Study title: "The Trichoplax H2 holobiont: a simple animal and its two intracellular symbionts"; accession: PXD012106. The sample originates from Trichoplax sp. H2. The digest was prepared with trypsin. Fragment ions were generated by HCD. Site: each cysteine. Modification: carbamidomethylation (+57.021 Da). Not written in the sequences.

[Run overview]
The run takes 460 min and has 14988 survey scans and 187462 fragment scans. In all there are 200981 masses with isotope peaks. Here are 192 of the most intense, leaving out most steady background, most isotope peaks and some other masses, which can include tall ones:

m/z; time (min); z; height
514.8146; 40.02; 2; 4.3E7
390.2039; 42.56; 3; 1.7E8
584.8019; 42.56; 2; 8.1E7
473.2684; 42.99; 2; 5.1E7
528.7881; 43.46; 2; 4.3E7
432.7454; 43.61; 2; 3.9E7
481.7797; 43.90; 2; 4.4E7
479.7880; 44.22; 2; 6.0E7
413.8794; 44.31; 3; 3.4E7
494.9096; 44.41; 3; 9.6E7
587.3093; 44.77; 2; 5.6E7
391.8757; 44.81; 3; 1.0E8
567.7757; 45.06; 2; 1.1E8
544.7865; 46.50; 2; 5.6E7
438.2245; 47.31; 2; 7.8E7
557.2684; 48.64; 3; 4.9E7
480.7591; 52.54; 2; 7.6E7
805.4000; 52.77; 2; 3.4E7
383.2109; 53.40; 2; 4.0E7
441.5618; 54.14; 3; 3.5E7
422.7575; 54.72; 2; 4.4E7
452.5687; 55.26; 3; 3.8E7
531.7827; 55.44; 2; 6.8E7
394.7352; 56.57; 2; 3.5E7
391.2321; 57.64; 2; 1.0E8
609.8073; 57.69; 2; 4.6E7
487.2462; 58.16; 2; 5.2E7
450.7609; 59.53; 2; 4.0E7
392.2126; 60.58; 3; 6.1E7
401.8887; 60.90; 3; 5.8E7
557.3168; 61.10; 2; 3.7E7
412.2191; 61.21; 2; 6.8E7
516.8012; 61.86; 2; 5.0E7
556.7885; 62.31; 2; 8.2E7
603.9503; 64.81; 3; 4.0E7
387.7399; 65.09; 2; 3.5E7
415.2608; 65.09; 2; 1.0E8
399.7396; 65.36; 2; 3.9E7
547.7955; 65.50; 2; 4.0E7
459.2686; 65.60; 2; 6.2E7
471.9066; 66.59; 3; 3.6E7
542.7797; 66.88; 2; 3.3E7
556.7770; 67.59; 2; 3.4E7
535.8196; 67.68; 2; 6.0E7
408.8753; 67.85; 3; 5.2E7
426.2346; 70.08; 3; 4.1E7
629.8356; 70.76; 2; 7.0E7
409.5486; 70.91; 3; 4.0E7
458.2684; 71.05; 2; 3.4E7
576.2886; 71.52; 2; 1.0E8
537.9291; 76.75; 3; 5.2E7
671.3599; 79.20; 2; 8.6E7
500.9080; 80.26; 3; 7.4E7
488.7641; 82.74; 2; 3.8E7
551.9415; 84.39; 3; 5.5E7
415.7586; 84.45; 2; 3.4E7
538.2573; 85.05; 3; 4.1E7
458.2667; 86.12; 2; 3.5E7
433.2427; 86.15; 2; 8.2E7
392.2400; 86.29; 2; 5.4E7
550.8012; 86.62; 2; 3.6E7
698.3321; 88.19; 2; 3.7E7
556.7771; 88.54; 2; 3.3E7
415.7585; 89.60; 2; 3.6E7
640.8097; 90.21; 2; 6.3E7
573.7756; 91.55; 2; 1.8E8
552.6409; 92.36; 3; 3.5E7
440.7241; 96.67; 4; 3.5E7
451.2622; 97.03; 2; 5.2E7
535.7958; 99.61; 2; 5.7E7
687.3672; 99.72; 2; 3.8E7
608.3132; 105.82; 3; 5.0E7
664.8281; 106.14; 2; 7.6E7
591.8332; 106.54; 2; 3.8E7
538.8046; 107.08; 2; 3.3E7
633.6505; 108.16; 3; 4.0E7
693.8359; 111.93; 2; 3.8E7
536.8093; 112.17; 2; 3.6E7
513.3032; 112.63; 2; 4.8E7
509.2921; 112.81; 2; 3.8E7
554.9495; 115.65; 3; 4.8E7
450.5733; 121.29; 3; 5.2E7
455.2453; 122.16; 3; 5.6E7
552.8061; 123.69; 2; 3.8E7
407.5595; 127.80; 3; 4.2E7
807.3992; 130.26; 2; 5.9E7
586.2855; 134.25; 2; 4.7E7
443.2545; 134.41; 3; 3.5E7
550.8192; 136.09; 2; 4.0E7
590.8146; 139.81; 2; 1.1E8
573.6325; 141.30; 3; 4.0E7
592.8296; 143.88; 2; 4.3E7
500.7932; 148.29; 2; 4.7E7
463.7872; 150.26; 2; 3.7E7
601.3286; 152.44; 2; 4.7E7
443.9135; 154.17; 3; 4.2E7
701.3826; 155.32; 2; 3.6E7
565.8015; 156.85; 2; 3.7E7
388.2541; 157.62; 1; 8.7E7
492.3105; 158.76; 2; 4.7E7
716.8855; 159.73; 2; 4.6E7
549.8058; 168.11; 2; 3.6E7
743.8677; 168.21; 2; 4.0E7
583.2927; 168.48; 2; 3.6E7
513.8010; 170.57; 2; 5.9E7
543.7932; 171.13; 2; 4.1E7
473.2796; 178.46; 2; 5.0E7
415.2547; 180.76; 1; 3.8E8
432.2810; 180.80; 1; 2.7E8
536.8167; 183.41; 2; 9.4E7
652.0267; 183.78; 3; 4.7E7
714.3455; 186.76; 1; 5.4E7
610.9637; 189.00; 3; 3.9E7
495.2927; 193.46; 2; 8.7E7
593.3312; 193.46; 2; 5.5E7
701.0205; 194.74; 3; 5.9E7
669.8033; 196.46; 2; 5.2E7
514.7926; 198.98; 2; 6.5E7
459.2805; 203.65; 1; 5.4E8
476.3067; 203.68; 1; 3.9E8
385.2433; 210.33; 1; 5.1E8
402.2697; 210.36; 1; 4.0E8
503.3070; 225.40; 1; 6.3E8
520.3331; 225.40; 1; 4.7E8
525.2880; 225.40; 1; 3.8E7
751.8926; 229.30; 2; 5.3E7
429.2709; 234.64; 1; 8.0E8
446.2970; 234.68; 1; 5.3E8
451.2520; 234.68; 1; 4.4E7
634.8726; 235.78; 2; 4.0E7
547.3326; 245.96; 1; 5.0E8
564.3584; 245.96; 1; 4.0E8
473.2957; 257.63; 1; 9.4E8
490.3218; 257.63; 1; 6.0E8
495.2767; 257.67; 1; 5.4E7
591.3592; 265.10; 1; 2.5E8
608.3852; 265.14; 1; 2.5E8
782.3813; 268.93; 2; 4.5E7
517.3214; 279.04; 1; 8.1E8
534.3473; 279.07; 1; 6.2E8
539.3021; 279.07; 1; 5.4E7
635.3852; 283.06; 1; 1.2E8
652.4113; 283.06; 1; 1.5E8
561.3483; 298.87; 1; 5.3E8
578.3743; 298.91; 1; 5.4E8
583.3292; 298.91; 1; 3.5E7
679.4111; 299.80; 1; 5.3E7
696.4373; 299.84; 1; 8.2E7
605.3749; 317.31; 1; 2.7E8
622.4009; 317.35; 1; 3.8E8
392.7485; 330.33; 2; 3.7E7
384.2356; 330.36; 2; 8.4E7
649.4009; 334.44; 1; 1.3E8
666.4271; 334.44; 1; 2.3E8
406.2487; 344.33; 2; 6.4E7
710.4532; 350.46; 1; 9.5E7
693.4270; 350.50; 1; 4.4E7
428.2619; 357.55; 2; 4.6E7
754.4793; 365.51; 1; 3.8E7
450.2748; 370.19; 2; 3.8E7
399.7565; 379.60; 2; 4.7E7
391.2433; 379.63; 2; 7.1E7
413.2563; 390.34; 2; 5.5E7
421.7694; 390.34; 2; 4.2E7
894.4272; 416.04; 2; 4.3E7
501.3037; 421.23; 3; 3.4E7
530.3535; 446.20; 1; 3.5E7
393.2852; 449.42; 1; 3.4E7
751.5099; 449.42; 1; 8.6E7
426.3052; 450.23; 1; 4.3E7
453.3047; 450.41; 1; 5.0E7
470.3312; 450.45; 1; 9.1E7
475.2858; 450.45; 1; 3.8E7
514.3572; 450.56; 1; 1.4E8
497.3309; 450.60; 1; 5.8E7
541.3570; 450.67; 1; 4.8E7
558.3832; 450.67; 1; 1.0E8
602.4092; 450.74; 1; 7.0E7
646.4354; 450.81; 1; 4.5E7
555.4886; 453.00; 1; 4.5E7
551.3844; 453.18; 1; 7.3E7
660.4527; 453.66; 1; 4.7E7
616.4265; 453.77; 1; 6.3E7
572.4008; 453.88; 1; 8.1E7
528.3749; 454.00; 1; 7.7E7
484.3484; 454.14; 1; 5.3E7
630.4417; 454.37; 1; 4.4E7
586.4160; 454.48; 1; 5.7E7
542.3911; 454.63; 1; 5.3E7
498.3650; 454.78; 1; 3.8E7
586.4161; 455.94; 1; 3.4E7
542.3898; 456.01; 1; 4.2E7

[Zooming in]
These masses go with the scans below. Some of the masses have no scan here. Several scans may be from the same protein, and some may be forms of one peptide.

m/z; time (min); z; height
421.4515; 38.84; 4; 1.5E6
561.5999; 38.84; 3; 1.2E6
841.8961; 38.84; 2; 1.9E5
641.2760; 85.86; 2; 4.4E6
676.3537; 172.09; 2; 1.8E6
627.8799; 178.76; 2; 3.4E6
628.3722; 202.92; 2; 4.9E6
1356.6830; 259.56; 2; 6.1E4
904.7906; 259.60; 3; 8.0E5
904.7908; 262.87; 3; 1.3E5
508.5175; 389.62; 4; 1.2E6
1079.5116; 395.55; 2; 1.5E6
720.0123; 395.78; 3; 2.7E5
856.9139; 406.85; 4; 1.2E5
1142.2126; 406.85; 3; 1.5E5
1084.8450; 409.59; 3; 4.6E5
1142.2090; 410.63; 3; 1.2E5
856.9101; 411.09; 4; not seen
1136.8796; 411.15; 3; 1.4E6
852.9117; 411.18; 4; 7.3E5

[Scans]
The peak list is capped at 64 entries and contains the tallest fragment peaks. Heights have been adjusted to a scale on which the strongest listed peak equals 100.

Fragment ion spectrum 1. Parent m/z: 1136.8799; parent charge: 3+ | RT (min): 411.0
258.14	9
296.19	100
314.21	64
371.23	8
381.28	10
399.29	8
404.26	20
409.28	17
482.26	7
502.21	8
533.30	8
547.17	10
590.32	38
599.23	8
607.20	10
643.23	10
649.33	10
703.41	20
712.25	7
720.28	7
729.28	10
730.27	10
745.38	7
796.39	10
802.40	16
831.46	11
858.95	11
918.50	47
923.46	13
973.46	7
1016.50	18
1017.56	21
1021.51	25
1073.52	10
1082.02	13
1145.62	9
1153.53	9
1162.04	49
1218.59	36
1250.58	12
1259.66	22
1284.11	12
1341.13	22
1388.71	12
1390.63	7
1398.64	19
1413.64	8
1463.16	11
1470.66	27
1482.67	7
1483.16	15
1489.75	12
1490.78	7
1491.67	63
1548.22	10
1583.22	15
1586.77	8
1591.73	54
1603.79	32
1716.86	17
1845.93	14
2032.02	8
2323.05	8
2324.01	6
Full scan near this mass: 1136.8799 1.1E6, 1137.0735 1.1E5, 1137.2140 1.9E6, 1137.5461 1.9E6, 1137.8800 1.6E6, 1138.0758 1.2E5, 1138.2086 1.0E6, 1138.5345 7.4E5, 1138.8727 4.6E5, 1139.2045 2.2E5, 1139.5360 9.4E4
Labelled peaks:
ion	m/z
int(SIG)	258.14
b3-H2O	296.19
b3	314.21
int(ISIG)	371.23
y3	404.26
b4-H2O	409.28
y4	533.30
y5	590.32
int(CMWE)	607.20
y6	703.41
y13²⁺	745.38
y14²⁺	802.40
y7	831.46
y15²⁺	858.95
y8	918.50
y16²⁺	923.46
b9	973.46
y17²⁺	1016.50
y9	1017.56
y18-NH3²⁺	1073.52
y18²⁺	1082.02
y10	1145.62
y19-NH3²⁺	1153.53
y19²⁺	1162.04
y20²⁺	1218.59
y11	1259.66
y21²⁺	1284.11
y22²⁺	1341.13
y12	1388.71
y23²⁺	1398.64
y24²⁺	1463.16
y25-H2O²⁺	1482.67
y25-NH3²⁺	1483.16
y13	1489.75
y25²⁺	1491.67
y26²⁺	1548.22
y27-NH3²⁺	1583.22
y14-NH3	1586.77
y27²⁺	1591.73
y14	1603.79
y15	1716.86
y16	1845.93
y17	2032.02
y19	2323.05
Candidate: IISIGEDNMICMWEINTENQVSQLGETKR [secure]
Source protein: Lethal giant larvae homologue 2 domain-containing protein (TRIADDRAFT_31093, B3S8G3, Trichoplax adhaerens)

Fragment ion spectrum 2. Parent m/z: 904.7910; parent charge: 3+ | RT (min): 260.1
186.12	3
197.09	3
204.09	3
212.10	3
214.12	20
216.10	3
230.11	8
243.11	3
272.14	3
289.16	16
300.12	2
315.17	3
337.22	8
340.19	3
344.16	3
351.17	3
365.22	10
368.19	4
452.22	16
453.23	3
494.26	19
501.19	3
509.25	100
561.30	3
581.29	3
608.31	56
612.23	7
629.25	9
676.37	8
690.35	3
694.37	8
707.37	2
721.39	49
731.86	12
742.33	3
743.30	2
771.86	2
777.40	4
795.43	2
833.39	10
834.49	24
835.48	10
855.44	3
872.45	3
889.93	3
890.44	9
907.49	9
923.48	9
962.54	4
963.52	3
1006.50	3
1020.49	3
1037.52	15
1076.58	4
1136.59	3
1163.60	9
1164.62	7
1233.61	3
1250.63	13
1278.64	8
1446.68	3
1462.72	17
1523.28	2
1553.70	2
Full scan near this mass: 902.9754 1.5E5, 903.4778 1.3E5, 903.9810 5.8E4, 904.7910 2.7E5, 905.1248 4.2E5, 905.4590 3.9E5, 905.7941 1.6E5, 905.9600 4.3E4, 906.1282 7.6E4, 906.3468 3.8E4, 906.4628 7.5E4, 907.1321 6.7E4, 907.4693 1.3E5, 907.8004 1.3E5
Labelled peaks:
ion	m/z
a2	186.12
b2-NH3	197.09
int(NP)	212.10
b2	214.12
int(TQ)	230.11
int(QN)	243.11
y2-NH3	272.14
y2	289.16
int(PSD)	300.12
int(PIE)	340.19
int(TQN)	344.16
b4-NH3	351.17
int(PGPI)	365.22
b4	368.19
y3	452.22
int(PGPIE)	494.26
int(PSDSN)	501.19
y4	509.25
b6-NH3	561.30
int(PGPIES)	581.29
y5	608.31
int(PSDSNQ)	629.25
b7-NH3	690.35
b7	707.37
y6	721.39
y13²⁺	731.86
y7	834.49
b9	907.49
y8	962.54
y9	1076.58
b11	1136.59
y10	1163.60
b12-NH3	1233.61
b12	1250.63
y11	1278.64
y13	1462.72
Candidate: VNPGPIESITQNPSDSNQLLVGYNR [secure]
Source protein: Lethal giant larvae homologue 2 domain-containing protein (TRIADDRAFT_31093, B3S8G3, Trichoplax adhaerens)

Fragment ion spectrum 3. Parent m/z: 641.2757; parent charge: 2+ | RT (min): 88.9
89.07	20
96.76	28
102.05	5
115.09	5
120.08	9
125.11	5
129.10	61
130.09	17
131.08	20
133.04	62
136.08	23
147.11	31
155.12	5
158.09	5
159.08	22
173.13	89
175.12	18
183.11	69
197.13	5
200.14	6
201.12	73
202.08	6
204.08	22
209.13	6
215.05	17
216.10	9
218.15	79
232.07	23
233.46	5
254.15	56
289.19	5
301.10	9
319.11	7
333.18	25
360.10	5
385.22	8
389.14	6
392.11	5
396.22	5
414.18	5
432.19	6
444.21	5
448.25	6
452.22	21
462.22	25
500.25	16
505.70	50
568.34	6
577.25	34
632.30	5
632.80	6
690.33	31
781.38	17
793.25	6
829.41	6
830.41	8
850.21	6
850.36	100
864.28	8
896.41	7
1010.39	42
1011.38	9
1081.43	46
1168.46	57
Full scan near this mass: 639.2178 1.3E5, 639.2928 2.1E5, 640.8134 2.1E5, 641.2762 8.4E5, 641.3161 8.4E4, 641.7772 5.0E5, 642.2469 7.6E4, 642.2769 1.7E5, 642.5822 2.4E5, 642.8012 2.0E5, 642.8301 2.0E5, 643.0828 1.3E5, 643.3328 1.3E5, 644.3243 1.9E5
Labelled peaks:
ion	m/z
immonium E	102.05
y1-H2O	129.10
y1-NH3	130.09
int(SA-CO)	131.08
immonium C(cam)	133.04
y1	147.11
int(SA)	159.08
a2	173.13
b2-H2O	183.11
y2-H2O	200.14
b2	201.12
int(AC-CO)	204.08
y2	218.15
int(AC)	232.07
b3-H2O	254.15
int(SAC-H2O)	301.10
int(SAC)	319.11
y3	333.18
int(DED)	360.10
int(ACC)	392.11
b4-H2O	414.18
b4	432.19
y4-H2O	444.21
y4	462.22
y8²⁺	505.70
y5	577.25
y6	690.33
y7	850.36
y8	1010.39
y9	1081.43
y10	1168.46
Candidate: ISACCLDEDAK [secure]
Source protein: Lethal giant larvae homologue 2 domain-containing protein (TRIADDRAFT_31093, B3S8G3, Trichoplax adhaerens)

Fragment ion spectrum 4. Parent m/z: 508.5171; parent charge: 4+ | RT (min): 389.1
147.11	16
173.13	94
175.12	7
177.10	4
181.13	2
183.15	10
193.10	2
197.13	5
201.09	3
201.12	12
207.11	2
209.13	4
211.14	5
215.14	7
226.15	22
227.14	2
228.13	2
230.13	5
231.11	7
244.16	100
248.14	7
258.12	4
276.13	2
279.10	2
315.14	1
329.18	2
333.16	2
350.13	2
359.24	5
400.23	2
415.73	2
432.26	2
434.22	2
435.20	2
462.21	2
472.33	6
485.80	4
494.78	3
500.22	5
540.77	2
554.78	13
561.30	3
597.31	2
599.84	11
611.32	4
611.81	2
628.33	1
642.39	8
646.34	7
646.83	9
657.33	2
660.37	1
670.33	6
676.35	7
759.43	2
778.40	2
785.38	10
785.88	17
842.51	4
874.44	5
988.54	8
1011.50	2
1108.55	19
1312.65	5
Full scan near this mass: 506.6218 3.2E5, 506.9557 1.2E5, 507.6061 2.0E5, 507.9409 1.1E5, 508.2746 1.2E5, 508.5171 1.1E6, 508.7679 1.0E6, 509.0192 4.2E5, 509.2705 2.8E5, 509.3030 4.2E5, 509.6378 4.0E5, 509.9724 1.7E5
Labelled peaks:
ion	m/z
y1	147.11
a2	173.13
b2	201.12
y2-H2O	226.15
y2-NH3	227.14
int(VQ)	228.13
y2	244.16
int(QF-CO)	248.14
int(QF)	276.13
int(YD)	279.10
b3	329.18
int(QFG)	333.16
int(AYD)	350.13
int(PHRPSA)	646.34
y12²⁺	676.35
y14²⁺	778.40
Candidate: TVQFGFPHRPSAIAYDPK [probable]
Source protein: Lethal giant larvae homologue 2 domain-containing protein (TRIADDRAFT_31093, B3S8G3, Trichoplax adhaerens)

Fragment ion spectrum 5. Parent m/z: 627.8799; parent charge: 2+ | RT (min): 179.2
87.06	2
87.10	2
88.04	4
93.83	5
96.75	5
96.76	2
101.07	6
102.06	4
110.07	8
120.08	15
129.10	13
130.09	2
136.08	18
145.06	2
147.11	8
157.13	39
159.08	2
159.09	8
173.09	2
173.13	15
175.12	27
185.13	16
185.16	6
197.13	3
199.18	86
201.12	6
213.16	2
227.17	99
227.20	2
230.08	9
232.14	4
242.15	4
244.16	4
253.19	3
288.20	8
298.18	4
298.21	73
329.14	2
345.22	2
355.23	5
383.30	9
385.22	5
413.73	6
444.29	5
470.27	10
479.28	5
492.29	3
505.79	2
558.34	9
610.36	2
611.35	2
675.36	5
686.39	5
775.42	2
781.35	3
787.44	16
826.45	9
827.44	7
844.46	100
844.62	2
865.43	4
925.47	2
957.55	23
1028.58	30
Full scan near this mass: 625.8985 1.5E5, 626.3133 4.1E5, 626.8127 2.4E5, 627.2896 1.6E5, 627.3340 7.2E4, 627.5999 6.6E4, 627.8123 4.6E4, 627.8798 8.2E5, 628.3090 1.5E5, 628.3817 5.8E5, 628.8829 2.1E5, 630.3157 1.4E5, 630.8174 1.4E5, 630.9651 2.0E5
Labelled peaks:
ion	m/z
immonium N	87.06
immonium Q	101.07
int(LA-CO)	157.13
int(GT)	159.08
y1	175.12
int(LA)	185.13
int(VI-CO)	185.16
a2	199.18
int(VI)	213.16
b2	227.17
int(AIG)	242.15
y2	288.20
b3	298.21
int(LAIG)	355.23
y7-H2O²⁺	385.22
y8-H2O²⁺	413.73
y4	444.29
y9-H2O²⁺	470.27
y9²⁺	479.28
y10-H2O²⁺	505.79
y5	558.34
y6	686.39
y7	787.44
y8-H2O	826.45
y8-NH3	827.44
y8	844.46
y9	957.55
y10	1028.58
Candidate: LLAIGTQNGVIR [secure]
Source protein: Lethal giant larvae homologue 2 domain-containing protein (TRIADDRAFT_31093, B3S8G3, Trichoplax adhaerens)

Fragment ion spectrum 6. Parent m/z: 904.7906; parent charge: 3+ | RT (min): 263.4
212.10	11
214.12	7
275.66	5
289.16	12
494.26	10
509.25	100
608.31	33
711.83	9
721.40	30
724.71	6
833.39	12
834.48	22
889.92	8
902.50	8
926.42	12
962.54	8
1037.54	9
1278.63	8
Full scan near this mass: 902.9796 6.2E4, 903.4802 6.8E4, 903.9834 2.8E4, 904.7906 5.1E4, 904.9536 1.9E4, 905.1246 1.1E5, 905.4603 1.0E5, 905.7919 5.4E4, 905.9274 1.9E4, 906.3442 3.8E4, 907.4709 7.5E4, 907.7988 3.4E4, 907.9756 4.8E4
Same precursor as scan 2, but 3 min later. Recurring here: scan 2's b2, y2, y4, y5, y6, y7, y8 and y11.
Labelled peaks:
ion	m/z
int(NP)	212.10
b2	214.12
y2	289.16
y4	509.25
y5	608.31
y6	721.40
y7	834.48
y8	962.54
y11	1278.63
Candidate: VNPGPIESITQNPSDSNQLLVGYNR [probable]
Source protein: Lethal giant larvae homologue 2 domain-containing protein (TRIADDRAFT_31093, B3S8G3, Trichoplax adhaerens)

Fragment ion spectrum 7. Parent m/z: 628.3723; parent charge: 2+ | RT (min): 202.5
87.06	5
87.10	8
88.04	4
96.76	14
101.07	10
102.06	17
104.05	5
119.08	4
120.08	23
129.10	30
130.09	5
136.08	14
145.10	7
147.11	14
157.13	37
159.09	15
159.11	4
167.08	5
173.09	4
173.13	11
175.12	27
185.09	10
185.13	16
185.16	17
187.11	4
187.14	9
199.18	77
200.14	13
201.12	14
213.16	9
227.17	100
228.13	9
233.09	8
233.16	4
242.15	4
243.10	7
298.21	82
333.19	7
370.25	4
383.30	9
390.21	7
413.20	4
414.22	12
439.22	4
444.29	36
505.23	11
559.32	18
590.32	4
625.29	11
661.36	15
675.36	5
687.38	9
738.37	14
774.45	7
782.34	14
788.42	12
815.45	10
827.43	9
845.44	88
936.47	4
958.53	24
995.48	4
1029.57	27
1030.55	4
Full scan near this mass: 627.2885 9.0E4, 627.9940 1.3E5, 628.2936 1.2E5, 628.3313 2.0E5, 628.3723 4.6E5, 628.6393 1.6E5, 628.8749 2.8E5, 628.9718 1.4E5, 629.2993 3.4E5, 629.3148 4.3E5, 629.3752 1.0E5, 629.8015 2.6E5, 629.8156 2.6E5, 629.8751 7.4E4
Relative to scan 5, this peptide measures about 0.98 Da heavier. Shared peaks include scan 5's b2, b3, y1 and y4. Moved by the same mass: that scan's y5 to 559.32, y6 to 687.38, y7 to 788.42, y8 to 845.44, y9 to 958.53.
Labelled peaks:
ion	m/z
immonium Q	101.07
int(LA-CO)	157.13
y1	175.12
int(LA)	185.13
int(VI-CO)	185.16
a2	199.18
int(VI)	213.16
b2	227.17
int(AIG)	242.15
b3	298.21
y3-NH3	370.25
y8-H2O²⁺	414.22
y4	444.29
y5	559.32
y6	687.38
y7	788.42
y8-H2O	827.43
y8	845.44
y9	958.53
y10	1029.57
Candidate: LLAIGTQN[+0.9840]GVIR [secure]
Source protein: Lethal giant larvae homologue 2 domain-containing protein (TRIADDRAFT_31093, B3S8G3, Trichoplax adhaerens)

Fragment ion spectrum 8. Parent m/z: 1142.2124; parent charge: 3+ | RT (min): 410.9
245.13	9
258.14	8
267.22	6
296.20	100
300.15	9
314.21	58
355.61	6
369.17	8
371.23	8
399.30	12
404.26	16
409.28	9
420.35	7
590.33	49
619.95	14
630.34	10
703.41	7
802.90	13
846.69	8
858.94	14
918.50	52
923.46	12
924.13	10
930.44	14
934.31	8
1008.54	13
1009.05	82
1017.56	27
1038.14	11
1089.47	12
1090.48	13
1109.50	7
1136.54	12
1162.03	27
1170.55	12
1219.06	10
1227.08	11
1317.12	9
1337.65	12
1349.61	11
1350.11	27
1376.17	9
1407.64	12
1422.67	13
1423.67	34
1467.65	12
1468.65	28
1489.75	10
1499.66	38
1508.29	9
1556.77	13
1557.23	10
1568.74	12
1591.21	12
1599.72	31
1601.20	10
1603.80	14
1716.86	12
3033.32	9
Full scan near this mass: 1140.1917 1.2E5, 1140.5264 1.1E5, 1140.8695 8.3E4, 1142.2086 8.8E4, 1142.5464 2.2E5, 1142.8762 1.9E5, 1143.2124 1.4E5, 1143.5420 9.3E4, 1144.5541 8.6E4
Against scan 1, the neutral mass is about 16.00 Da heavier. Shared peaks include scan 1's y6, y8, y9, y13, y14, y15²⁺, y16²⁺ and y19²⁺. Shifted by that mass, divided by the ion's charge: scan 1's y25²⁺ to 1499.66, y27²⁺ to 1599.72.
Labelled peaks:
ion	m/z
int(SIG)	258.14
b3-H2O	296.20
int(IGE)	300.15
b3	314.21
int(ISIG)	371.23
y3	404.26
b4-H2O	409.28
y5	590.33
y11²⁺	630.34
y6	703.41
y15²⁺	858.94
y8	918.50
y16²⁺	923.46
y9	1017.56
precursor-NH3³⁺	1136.54
y19²⁺	1162.03
y13	1489.75
y25²⁺	1499.66
y27-NH3²⁺	1591.21
y27²⁺	1599.72
y14	1603.80
Candidate: IISIGEDNM[+15.9949]ICMWEINTENQVSQLGETKR [probable]; alternatively IISIGEDNMICM[+15.9949]WEINTENQVSQLGETKR [outside chance]
The fragments leave the site open.
Source protein: Lethal giant larvae homologue 2 domain-containing protein (TRIADDRAFT_31093, B3S8G3, Trichoplax adhaerens)

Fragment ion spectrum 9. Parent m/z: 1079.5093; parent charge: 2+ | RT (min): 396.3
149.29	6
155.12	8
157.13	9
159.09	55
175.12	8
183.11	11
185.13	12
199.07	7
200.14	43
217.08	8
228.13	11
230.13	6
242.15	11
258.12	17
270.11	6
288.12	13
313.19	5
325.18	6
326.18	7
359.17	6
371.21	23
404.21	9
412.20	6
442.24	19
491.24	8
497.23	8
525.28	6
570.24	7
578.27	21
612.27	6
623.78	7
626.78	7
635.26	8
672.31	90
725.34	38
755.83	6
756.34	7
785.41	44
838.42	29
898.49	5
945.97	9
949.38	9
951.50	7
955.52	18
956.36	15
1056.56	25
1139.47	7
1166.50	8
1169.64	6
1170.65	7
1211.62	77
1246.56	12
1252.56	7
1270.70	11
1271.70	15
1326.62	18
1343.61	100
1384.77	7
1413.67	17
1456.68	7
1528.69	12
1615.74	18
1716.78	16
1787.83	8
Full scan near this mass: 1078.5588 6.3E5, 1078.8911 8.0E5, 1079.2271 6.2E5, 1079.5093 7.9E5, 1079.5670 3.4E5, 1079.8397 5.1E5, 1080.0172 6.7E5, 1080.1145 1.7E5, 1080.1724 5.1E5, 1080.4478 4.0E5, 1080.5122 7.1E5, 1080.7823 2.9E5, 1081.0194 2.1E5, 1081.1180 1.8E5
Labelled peaks:
ion	m/z
a2	157.13
immonium W	159.09
y1	175.12
b2	185.13
int(WAT)	359.17
b3	371.21
b4	442.24
y5	491.24
b5-H2O	525.28
y6	578.27
y7	725.34
y14-NH3²⁺	756.34
y8	838.42
y9	951.50
y11	1211.62
y13	1413.67
y14	1528.69
y15	1615.74
y16	1716.78
y17	1787.83
Candidate: IAWATSDSDPYIIFSGGMAR [probable]
Source protein: Lethal giant larvae homologue 2 domain-containing protein (TRIADDRAFT_31093, B3S8G3, Trichoplax adhaerens)

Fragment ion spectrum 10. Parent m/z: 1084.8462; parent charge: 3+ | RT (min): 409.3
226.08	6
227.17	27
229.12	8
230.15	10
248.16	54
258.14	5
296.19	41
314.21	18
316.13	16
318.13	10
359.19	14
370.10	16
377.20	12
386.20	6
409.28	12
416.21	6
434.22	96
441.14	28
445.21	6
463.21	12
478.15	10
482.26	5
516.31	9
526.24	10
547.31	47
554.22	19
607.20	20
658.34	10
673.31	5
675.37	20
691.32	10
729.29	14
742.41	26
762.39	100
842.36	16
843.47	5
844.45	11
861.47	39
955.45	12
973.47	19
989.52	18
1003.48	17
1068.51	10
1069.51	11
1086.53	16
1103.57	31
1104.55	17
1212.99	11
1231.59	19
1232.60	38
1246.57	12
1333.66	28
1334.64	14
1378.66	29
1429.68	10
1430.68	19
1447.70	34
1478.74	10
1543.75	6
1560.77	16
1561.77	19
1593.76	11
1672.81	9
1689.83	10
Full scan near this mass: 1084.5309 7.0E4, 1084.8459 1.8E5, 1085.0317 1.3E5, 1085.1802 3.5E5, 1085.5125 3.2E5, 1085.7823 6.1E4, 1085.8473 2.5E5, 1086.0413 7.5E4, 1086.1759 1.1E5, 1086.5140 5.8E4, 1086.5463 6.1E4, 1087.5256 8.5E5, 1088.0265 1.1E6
Against scan 1, this peptide measures about 156.10 Da lighter. Shared peaks include scan 1's b3 and b9. Moved by the same mass: that scan's y3 to 248.16 (y2 here), y4 to 377.20 (y3 here), y5 to 434.22 (y4 here), y6 to 547.31 (y5 here), y7 to 675.37 (y6 here).
Labelled peaks:
ion	m/z
b2	227.17
y2-H2O	230.15
y2	248.16
int(SIG)	258.14
b3-H2O	296.19
b3	314.21
int(WE)	316.13
int(MW)	318.13
y3-H2O	359.19
y3	377.20
int(SQLG)	386.20
b4-H2O	409.28
y4-H2O	416.21
y4	434.22
int(CMW)	478.15
y5	547.31
int(CMWE)	607.20
y6-NH3	658.34
y6	675.37
y7	762.39
y8-H2O	843.47
y8-NH3	844.45
y8	861.47
b9-H2O	955.45
b9	973.47
y9	989.52
b10-NH3	1069.51
b10	1086.53
y10	1103.57
y11	1232.60
b11	1246.57
y12	1333.66
y13-H2O	1429.68
y13-NH3	1430.68
y13	1447.70
y14-NH3	1543.75
y14	1560.77
y14 iso1	1561.77
y15-NH3	1672.81
y15	1689.83
Candidate: IISIGEDNMICMWEINTENQVSQLGETK [secure]
Source protein: Lethal giant larvae homologue 2 domain-containing protein (TRIADDRAFT_31093, B3S8G3, Trichoplax adhaerens)
Another precursor seems to contribute: FSLDLDVFDLCTPELQQK, 2+, precursor 1084.54. Ions: b4 463.21, y4 516.31, b6 691.32, y8 1003.48, y10 1231.59, y11 1378.66

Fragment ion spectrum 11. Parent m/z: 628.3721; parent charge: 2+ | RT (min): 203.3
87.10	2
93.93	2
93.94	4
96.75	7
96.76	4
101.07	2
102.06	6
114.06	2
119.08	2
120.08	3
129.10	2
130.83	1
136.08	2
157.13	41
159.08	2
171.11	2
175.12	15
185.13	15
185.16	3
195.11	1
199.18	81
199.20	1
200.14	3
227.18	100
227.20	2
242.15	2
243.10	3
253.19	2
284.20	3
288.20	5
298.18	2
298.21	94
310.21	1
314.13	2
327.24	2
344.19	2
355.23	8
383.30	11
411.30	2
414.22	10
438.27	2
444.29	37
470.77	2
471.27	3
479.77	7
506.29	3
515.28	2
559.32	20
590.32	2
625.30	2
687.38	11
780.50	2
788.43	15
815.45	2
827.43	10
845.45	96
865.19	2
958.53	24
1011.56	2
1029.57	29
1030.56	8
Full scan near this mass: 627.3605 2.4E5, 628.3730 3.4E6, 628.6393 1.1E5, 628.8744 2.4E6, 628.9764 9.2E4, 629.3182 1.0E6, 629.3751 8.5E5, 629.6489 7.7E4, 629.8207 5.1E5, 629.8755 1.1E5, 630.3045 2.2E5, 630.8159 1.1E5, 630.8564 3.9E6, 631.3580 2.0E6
The same precursor as scan 7. Recurring here: that scan's y1, y4, y5, y6, y7, y8, y9 and y10.
Labelled peaks:
ion	m/z
immonium Q	101.07
int(LA-CO)	157.13
int(GT)	159.08
int(IG)	171.11
y1	175.12
int(LA)	185.13
a2	199.18
b2	227.18
int(AIG)	242.15
y2	288.20
b3	298.21
y6²⁺	344.19
int(LAIG)	355.23
a4	383.30
b4	411.30
y8-H2O²⁺	414.22
y4	444.29
y9-H2O²⁺	470.77
y9²⁺	479.77
y10-H2O²⁺	506.29
y10²⁺	515.28
y5	559.32
y6	687.38
y7	788.43
y8-H2O	827.43
y8	845.45
y9	958.53
y10-H2O	1011.56
y10	1029.57
Candidate: LLAIGTQN[+0.9840]GVIR [secure]
Source protein: Lethal giant larvae homologue 2 domain-containing protein (TRIADDRAFT_31093, B3S8G3, Trichoplax adhaerens)

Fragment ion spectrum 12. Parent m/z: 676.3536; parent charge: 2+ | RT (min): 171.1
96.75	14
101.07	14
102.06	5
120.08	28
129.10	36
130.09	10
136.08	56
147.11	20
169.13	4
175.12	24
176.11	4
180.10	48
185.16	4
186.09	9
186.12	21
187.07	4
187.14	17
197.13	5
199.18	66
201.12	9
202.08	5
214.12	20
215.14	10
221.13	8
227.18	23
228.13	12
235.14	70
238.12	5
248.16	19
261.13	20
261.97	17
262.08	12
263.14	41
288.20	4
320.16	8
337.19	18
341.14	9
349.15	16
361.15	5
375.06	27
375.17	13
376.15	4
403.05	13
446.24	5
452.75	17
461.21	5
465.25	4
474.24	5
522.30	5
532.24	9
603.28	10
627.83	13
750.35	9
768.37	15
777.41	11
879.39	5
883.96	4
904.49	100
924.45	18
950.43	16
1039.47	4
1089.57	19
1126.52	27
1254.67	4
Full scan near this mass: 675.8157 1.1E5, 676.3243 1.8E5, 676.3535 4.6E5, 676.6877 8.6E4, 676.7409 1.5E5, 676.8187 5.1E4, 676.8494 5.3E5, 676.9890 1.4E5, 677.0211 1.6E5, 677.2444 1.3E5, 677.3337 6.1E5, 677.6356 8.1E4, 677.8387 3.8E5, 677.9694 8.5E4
Labelled peaks:
ion	m/z
immonium Q	101.07
immonium E	102.06
immonium F	120.08
immonium Y	136.08
y1	175.12
a2	235.14
b2	263.14
b3	320.16
int(YGQ)	349.15
y8²⁺	452.75
y4	522.30
y8	904.49
y10	1089.57
Candidate: VYGQPGVEFTVR [probable]
Source protein: Lethal giant larvae homologue 2 domain-containing protein (TRIADDRAFT_31093, B3S8G3, Trichoplax adhaerens)

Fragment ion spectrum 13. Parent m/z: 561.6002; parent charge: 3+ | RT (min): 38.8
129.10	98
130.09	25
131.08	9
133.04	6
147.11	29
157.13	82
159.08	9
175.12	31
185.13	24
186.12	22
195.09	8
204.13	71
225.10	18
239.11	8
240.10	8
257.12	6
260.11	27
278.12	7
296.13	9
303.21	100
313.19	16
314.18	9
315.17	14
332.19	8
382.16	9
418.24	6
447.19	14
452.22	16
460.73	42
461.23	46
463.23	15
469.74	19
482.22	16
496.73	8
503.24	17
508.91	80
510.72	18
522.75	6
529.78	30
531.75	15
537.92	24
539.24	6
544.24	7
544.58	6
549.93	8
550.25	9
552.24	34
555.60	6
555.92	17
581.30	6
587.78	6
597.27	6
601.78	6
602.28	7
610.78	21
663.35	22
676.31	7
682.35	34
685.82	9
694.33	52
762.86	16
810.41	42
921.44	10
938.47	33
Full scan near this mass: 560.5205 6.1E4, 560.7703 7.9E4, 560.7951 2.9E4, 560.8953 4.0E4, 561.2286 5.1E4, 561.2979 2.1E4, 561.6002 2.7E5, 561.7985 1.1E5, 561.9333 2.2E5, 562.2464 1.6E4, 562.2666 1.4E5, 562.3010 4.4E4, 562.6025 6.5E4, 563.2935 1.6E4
Labelled peaks:
ion	m/z
y1-H2O	129.10
y1-NH3	130.09
a2	131.08
immonium C(cam)	133.04
y1	147.11
b2	159.08
y2-H2O	186.12
y2	204.13
b3-H2O	278.12
b3	296.13
y3-H2O	314.18
y3-NH3	315.17
y3	332.19
y4	463.23
y13³⁺	508.91
b9²⁺	510.72
y14³⁺	537.92
b10-H2O²⁺	552.24
precursor-H2O³⁺	555.60
precursor-NH3³⁺	555.92
b11-H2O²⁺	601.78
b11-H2O²⁺ iso1	602.28
b11²⁺	610.78
y6	663.35
b12²⁺	676.31
y12-NH3²⁺	685.82
y12²⁺	694.33
y13²⁺	762.86
Candidate: ASHGDRHCVTVMQGK [secure]
Source protein: Lethal giant larvae homologue 2 domain-containing protein (TRIADDRAFT_31093, B3S8G3, Trichoplax adhaerens)
Another precursor seems to contribute: AIQQTYDKR, 2+, precursor 561.80. Ions: y1 175.12, b2 185.13, y2 303.21, b3 313.19, y3 418.24, y4 581.30, y5 682.35, y6 810.41, y7 938.47

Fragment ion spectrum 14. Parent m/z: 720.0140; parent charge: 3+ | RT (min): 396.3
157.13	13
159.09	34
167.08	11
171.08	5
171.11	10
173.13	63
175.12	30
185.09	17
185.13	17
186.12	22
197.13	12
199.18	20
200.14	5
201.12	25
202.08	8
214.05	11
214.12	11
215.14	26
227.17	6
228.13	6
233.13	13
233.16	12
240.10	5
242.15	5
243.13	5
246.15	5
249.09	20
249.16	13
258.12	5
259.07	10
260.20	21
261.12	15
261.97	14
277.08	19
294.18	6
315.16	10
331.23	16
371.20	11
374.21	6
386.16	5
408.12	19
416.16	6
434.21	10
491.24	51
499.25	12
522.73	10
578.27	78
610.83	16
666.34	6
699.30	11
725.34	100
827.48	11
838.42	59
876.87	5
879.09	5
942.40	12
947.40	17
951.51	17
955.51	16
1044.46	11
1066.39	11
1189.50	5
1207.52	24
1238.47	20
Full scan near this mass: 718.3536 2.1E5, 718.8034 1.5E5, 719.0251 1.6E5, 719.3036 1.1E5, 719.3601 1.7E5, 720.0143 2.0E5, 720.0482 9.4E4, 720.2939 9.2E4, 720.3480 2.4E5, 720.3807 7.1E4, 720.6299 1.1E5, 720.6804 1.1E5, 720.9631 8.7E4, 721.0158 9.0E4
The same neutral mass as scan 9, in a different charge state and at about the same time. The peaks in common include that scan's b2, b3, y1, y5, y6, y7, y8 and y9.
Labelled peaks:
ion	m/z
a2	157.13
immonium W	159.09
y1	175.12
b2	185.13
int(II-CO)	199.18
int(SGG)	202.08
int(II)	227.17
int(PY-CO)	233.13
y2	246.15
int(AW)	258.12
int(PY)	261.12
b3	371.20
int(PYI)	374.21
y4	434.21
y5	491.24
y6	578.27
y7	725.34
y8	838.42
b9	947.40
y9	951.51
b10	1044.46
b11-H2O	1189.50
b11	1207.52
Candidate: IAWATSDSDPYIIFSGGMAR [secure]
Source protein: Lethal giant larvae homologue 2 domain-containing protein (TRIADDRAFT_31093, B3S8G3, Trichoplax adhaerens)

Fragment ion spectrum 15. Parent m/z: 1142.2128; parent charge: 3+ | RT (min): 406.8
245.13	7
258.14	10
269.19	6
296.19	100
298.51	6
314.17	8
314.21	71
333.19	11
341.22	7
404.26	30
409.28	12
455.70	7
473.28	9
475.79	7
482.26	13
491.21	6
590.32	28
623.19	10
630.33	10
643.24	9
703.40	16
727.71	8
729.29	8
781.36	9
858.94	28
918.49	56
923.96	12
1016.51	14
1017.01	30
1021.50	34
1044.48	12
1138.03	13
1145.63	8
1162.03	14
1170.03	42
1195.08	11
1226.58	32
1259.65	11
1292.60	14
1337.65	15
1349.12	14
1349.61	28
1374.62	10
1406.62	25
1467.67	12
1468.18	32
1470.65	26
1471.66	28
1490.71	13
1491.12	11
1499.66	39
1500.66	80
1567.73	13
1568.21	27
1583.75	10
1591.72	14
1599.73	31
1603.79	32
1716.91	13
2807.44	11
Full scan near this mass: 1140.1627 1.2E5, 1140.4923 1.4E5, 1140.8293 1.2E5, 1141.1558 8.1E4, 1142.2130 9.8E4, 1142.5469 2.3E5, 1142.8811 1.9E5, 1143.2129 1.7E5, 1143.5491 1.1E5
The same precursor as scan 8, but 4 min earlier. A modification may sit on another residue here, which would move the fragments between the two sites. The peaks in common include scan 8's y5, y6, y8, y11²⁺, y14, y15²⁺, y25²⁺ and y27²⁺.
Labelled peaks:
ion	m/z
int(MI)	245.13
int(SIG)	258.14
b3-H2O	296.19
b3	314.21
y3	404.26
b4-H2O	409.28
y5	590.32
int(CM[+15.9949]WE)	623.19
y11²⁺	630.33
y6	703.40
y15²⁺	858.94
y8	918.49
y17²⁺	1016.51
y17²⁺ iso1	1017.01
y19-CH4SO²⁺	1138.03
y10	1145.63
y19²⁺	1170.03
y20²⁺	1226.58
y11	1259.65
y22²⁺	1349.12
y23²⁺	1406.62
y25²⁺	1499.66
y27²⁺	1599.73
y14	1603.79
y15	1716.91
Candidate: IISIGEDNMICM[+15.9949]WEINTENQVSQLGETKR [probable]
Source protein: Lethal giant larvae homologue 2 domain-containing protein (TRIADDRAFT_31093, B3S8G3, Trichoplax adhaerens)

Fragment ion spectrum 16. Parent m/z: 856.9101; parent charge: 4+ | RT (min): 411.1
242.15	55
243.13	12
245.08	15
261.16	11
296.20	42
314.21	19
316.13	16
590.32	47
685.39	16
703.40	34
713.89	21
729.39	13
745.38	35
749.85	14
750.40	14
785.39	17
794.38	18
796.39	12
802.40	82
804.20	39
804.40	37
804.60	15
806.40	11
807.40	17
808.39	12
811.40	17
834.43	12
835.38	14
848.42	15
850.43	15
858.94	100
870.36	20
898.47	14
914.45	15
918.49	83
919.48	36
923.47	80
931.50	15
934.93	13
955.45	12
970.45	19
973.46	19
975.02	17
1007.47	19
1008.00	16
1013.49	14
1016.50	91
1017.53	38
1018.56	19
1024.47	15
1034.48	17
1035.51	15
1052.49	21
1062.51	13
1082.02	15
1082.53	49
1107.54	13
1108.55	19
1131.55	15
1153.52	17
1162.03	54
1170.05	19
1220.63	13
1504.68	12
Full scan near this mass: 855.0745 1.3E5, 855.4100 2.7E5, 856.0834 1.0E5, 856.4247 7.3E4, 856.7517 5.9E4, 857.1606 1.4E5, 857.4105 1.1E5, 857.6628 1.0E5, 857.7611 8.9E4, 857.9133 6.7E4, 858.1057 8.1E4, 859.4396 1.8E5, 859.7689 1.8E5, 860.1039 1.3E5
The same neutral mass as scan 8, at another charge and at about the same time. Recurring here: that scan's b3, y5, y6, y8, y15²⁺, y16²⁺ and y19²⁺.
Labelled peaks:
ion	m/z
int(QL)	242.15
int(EI)	243.13
int(ED)	245.08
b3-H2O	296.20
b3	314.21
int(WE)	316.13
y5	590.32
y6-H2O	685.39
y6	703.40
y13²⁺	745.38
y14²⁺	802.40
y15-NH3²⁺	850.43
y15²⁺	858.94
y16-H2O²⁺	914.45
y8	918.49
y16²⁺	923.47
y17²⁺	1016.50
y18²⁺	1082.02
y19-NH3²⁺	1153.52
y19²⁺	1162.03
Candidate: IISIGEDNM[+15.9949]ICMWEINTENQVSQLGETKR [favoured]; alternatively IISIGEDNMICM[+15.9949]WEINTENQVSQLGETKR [outside chance]
The fragments leave the site open.
Source protein: Lethal giant larvae homologue 2 domain-containing protein (TRIADDRAFT_31093, B3S8G3, Trichoplax adhaerens)

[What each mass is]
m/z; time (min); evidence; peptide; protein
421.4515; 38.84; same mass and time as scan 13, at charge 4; ASHGDRHCVTVMQGK; Lethal giant larvae homologue 2 domain-containing protein (B3S8G3)
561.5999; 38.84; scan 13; ASHGDRHCVTVMQGK; Lethal giant larvae homologue 2 domain-containing protein (B3S8G3)
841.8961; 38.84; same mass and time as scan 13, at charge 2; ASHGDRHCVTVMQGK; Lethal giant larvae homologue 2 domain-containing protein (B3S8G3)
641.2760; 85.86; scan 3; ISACCLDEDAK; Lethal giant larvae homologue 2 domain-containing protein (B3S8G3)
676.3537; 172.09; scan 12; VYGQPGVEFTVR; Lethal giant larvae homologue 2 domain-containing protein (B3S8G3)
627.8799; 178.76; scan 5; LLAIGTQNGVIR; Lethal giant larvae homologue 2 domain-containing protein (B3S8G3)
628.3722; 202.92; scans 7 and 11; LLAIGTQN[+0.9840]GVIR; Lethal giant larvae homologue 2 domain-containing protein (B3S8G3)
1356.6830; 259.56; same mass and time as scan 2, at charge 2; VNPGPIESITQNPSDSNQLLVGYNR; Lethal giant larvae homologue 2 domain-containing protein (B3S8G3)
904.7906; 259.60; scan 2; VNPGPIESITQNPSDSNQLLVGYNR; Lethal giant larvae homologue 2 domain-containing protein (B3S8G3)
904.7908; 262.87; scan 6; VNPGPIESITQNPSDSNQLLVGYNR; Lethal giant larvae homologue 2 domain-containing protein (B3S8G3)
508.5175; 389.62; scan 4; TVQFGFPHRPSAIAYDPK; Lethal giant larvae homologue 2 domain-containing protein (B3S8G3)
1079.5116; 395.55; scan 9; IAWATSDSDPYIIFSGGMAR; Lethal giant larvae homologue 2 domain-containing protein (B3S8G3)
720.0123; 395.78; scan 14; IAWATSDSDPYIIFSGGMAR; Lethal giant larvae homologue 2 domain-containing protein (B3S8G3)
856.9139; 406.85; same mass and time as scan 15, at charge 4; IISIGEDNMICM[+15.9949]WEINTENQVSQLGETKR; Lethal giant larvae homologue 2 domain-containing protein (B3S8G3)
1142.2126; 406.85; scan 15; IISIGEDNMICM[+15.9949]WEINTENQVSQLGETKR; Lethal giant larvae homologue 2 domain-containing protein (B3S8G3)
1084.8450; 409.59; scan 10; IISIGEDNMICMWEINTENQVSQLGETK; Lethal giant larvae homologue 2 domain-containing protein (B3S8G3)
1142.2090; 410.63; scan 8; IISIGEDNM[+15.9949]ICMWEINTENQVSQLGETKR (site uncertain); Lethal giant larvae homologue 2 domain-containing protein (B3S8G3)
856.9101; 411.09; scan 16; IISIGEDNM[+15.9949]ICMWEINTENQVSQLGETKR (site uncertain); Lethal giant larvae homologue 2 domain-containing protein (B3S8G3)
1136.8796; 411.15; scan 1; IISIGEDNMICMWEINTENQVSQLGETKR; Lethal giant larvae homologue 2 domain-containing protein (B3S8G3)
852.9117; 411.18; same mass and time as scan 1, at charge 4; IISIGEDNMICMWEINTENQVSQLGETKR; Lethal giant larvae homologue 2 domain-containing protein (B3S8G3)

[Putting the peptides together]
- Scans 1, 2, 3, 4, 5, 6, 7, 8, 9, 10, 11, 12, 13, 14, 15 and 16: 9 peptides of Lethal giant larvae homologue 2 domain-containing protein (TRIADDRAFT_31093, B3S8G3, Trichoplax adhaerens). These scans cover residues 1-18, 21-44, 63-91, 100-110, 152-176 and 250-284 of its 900 residues.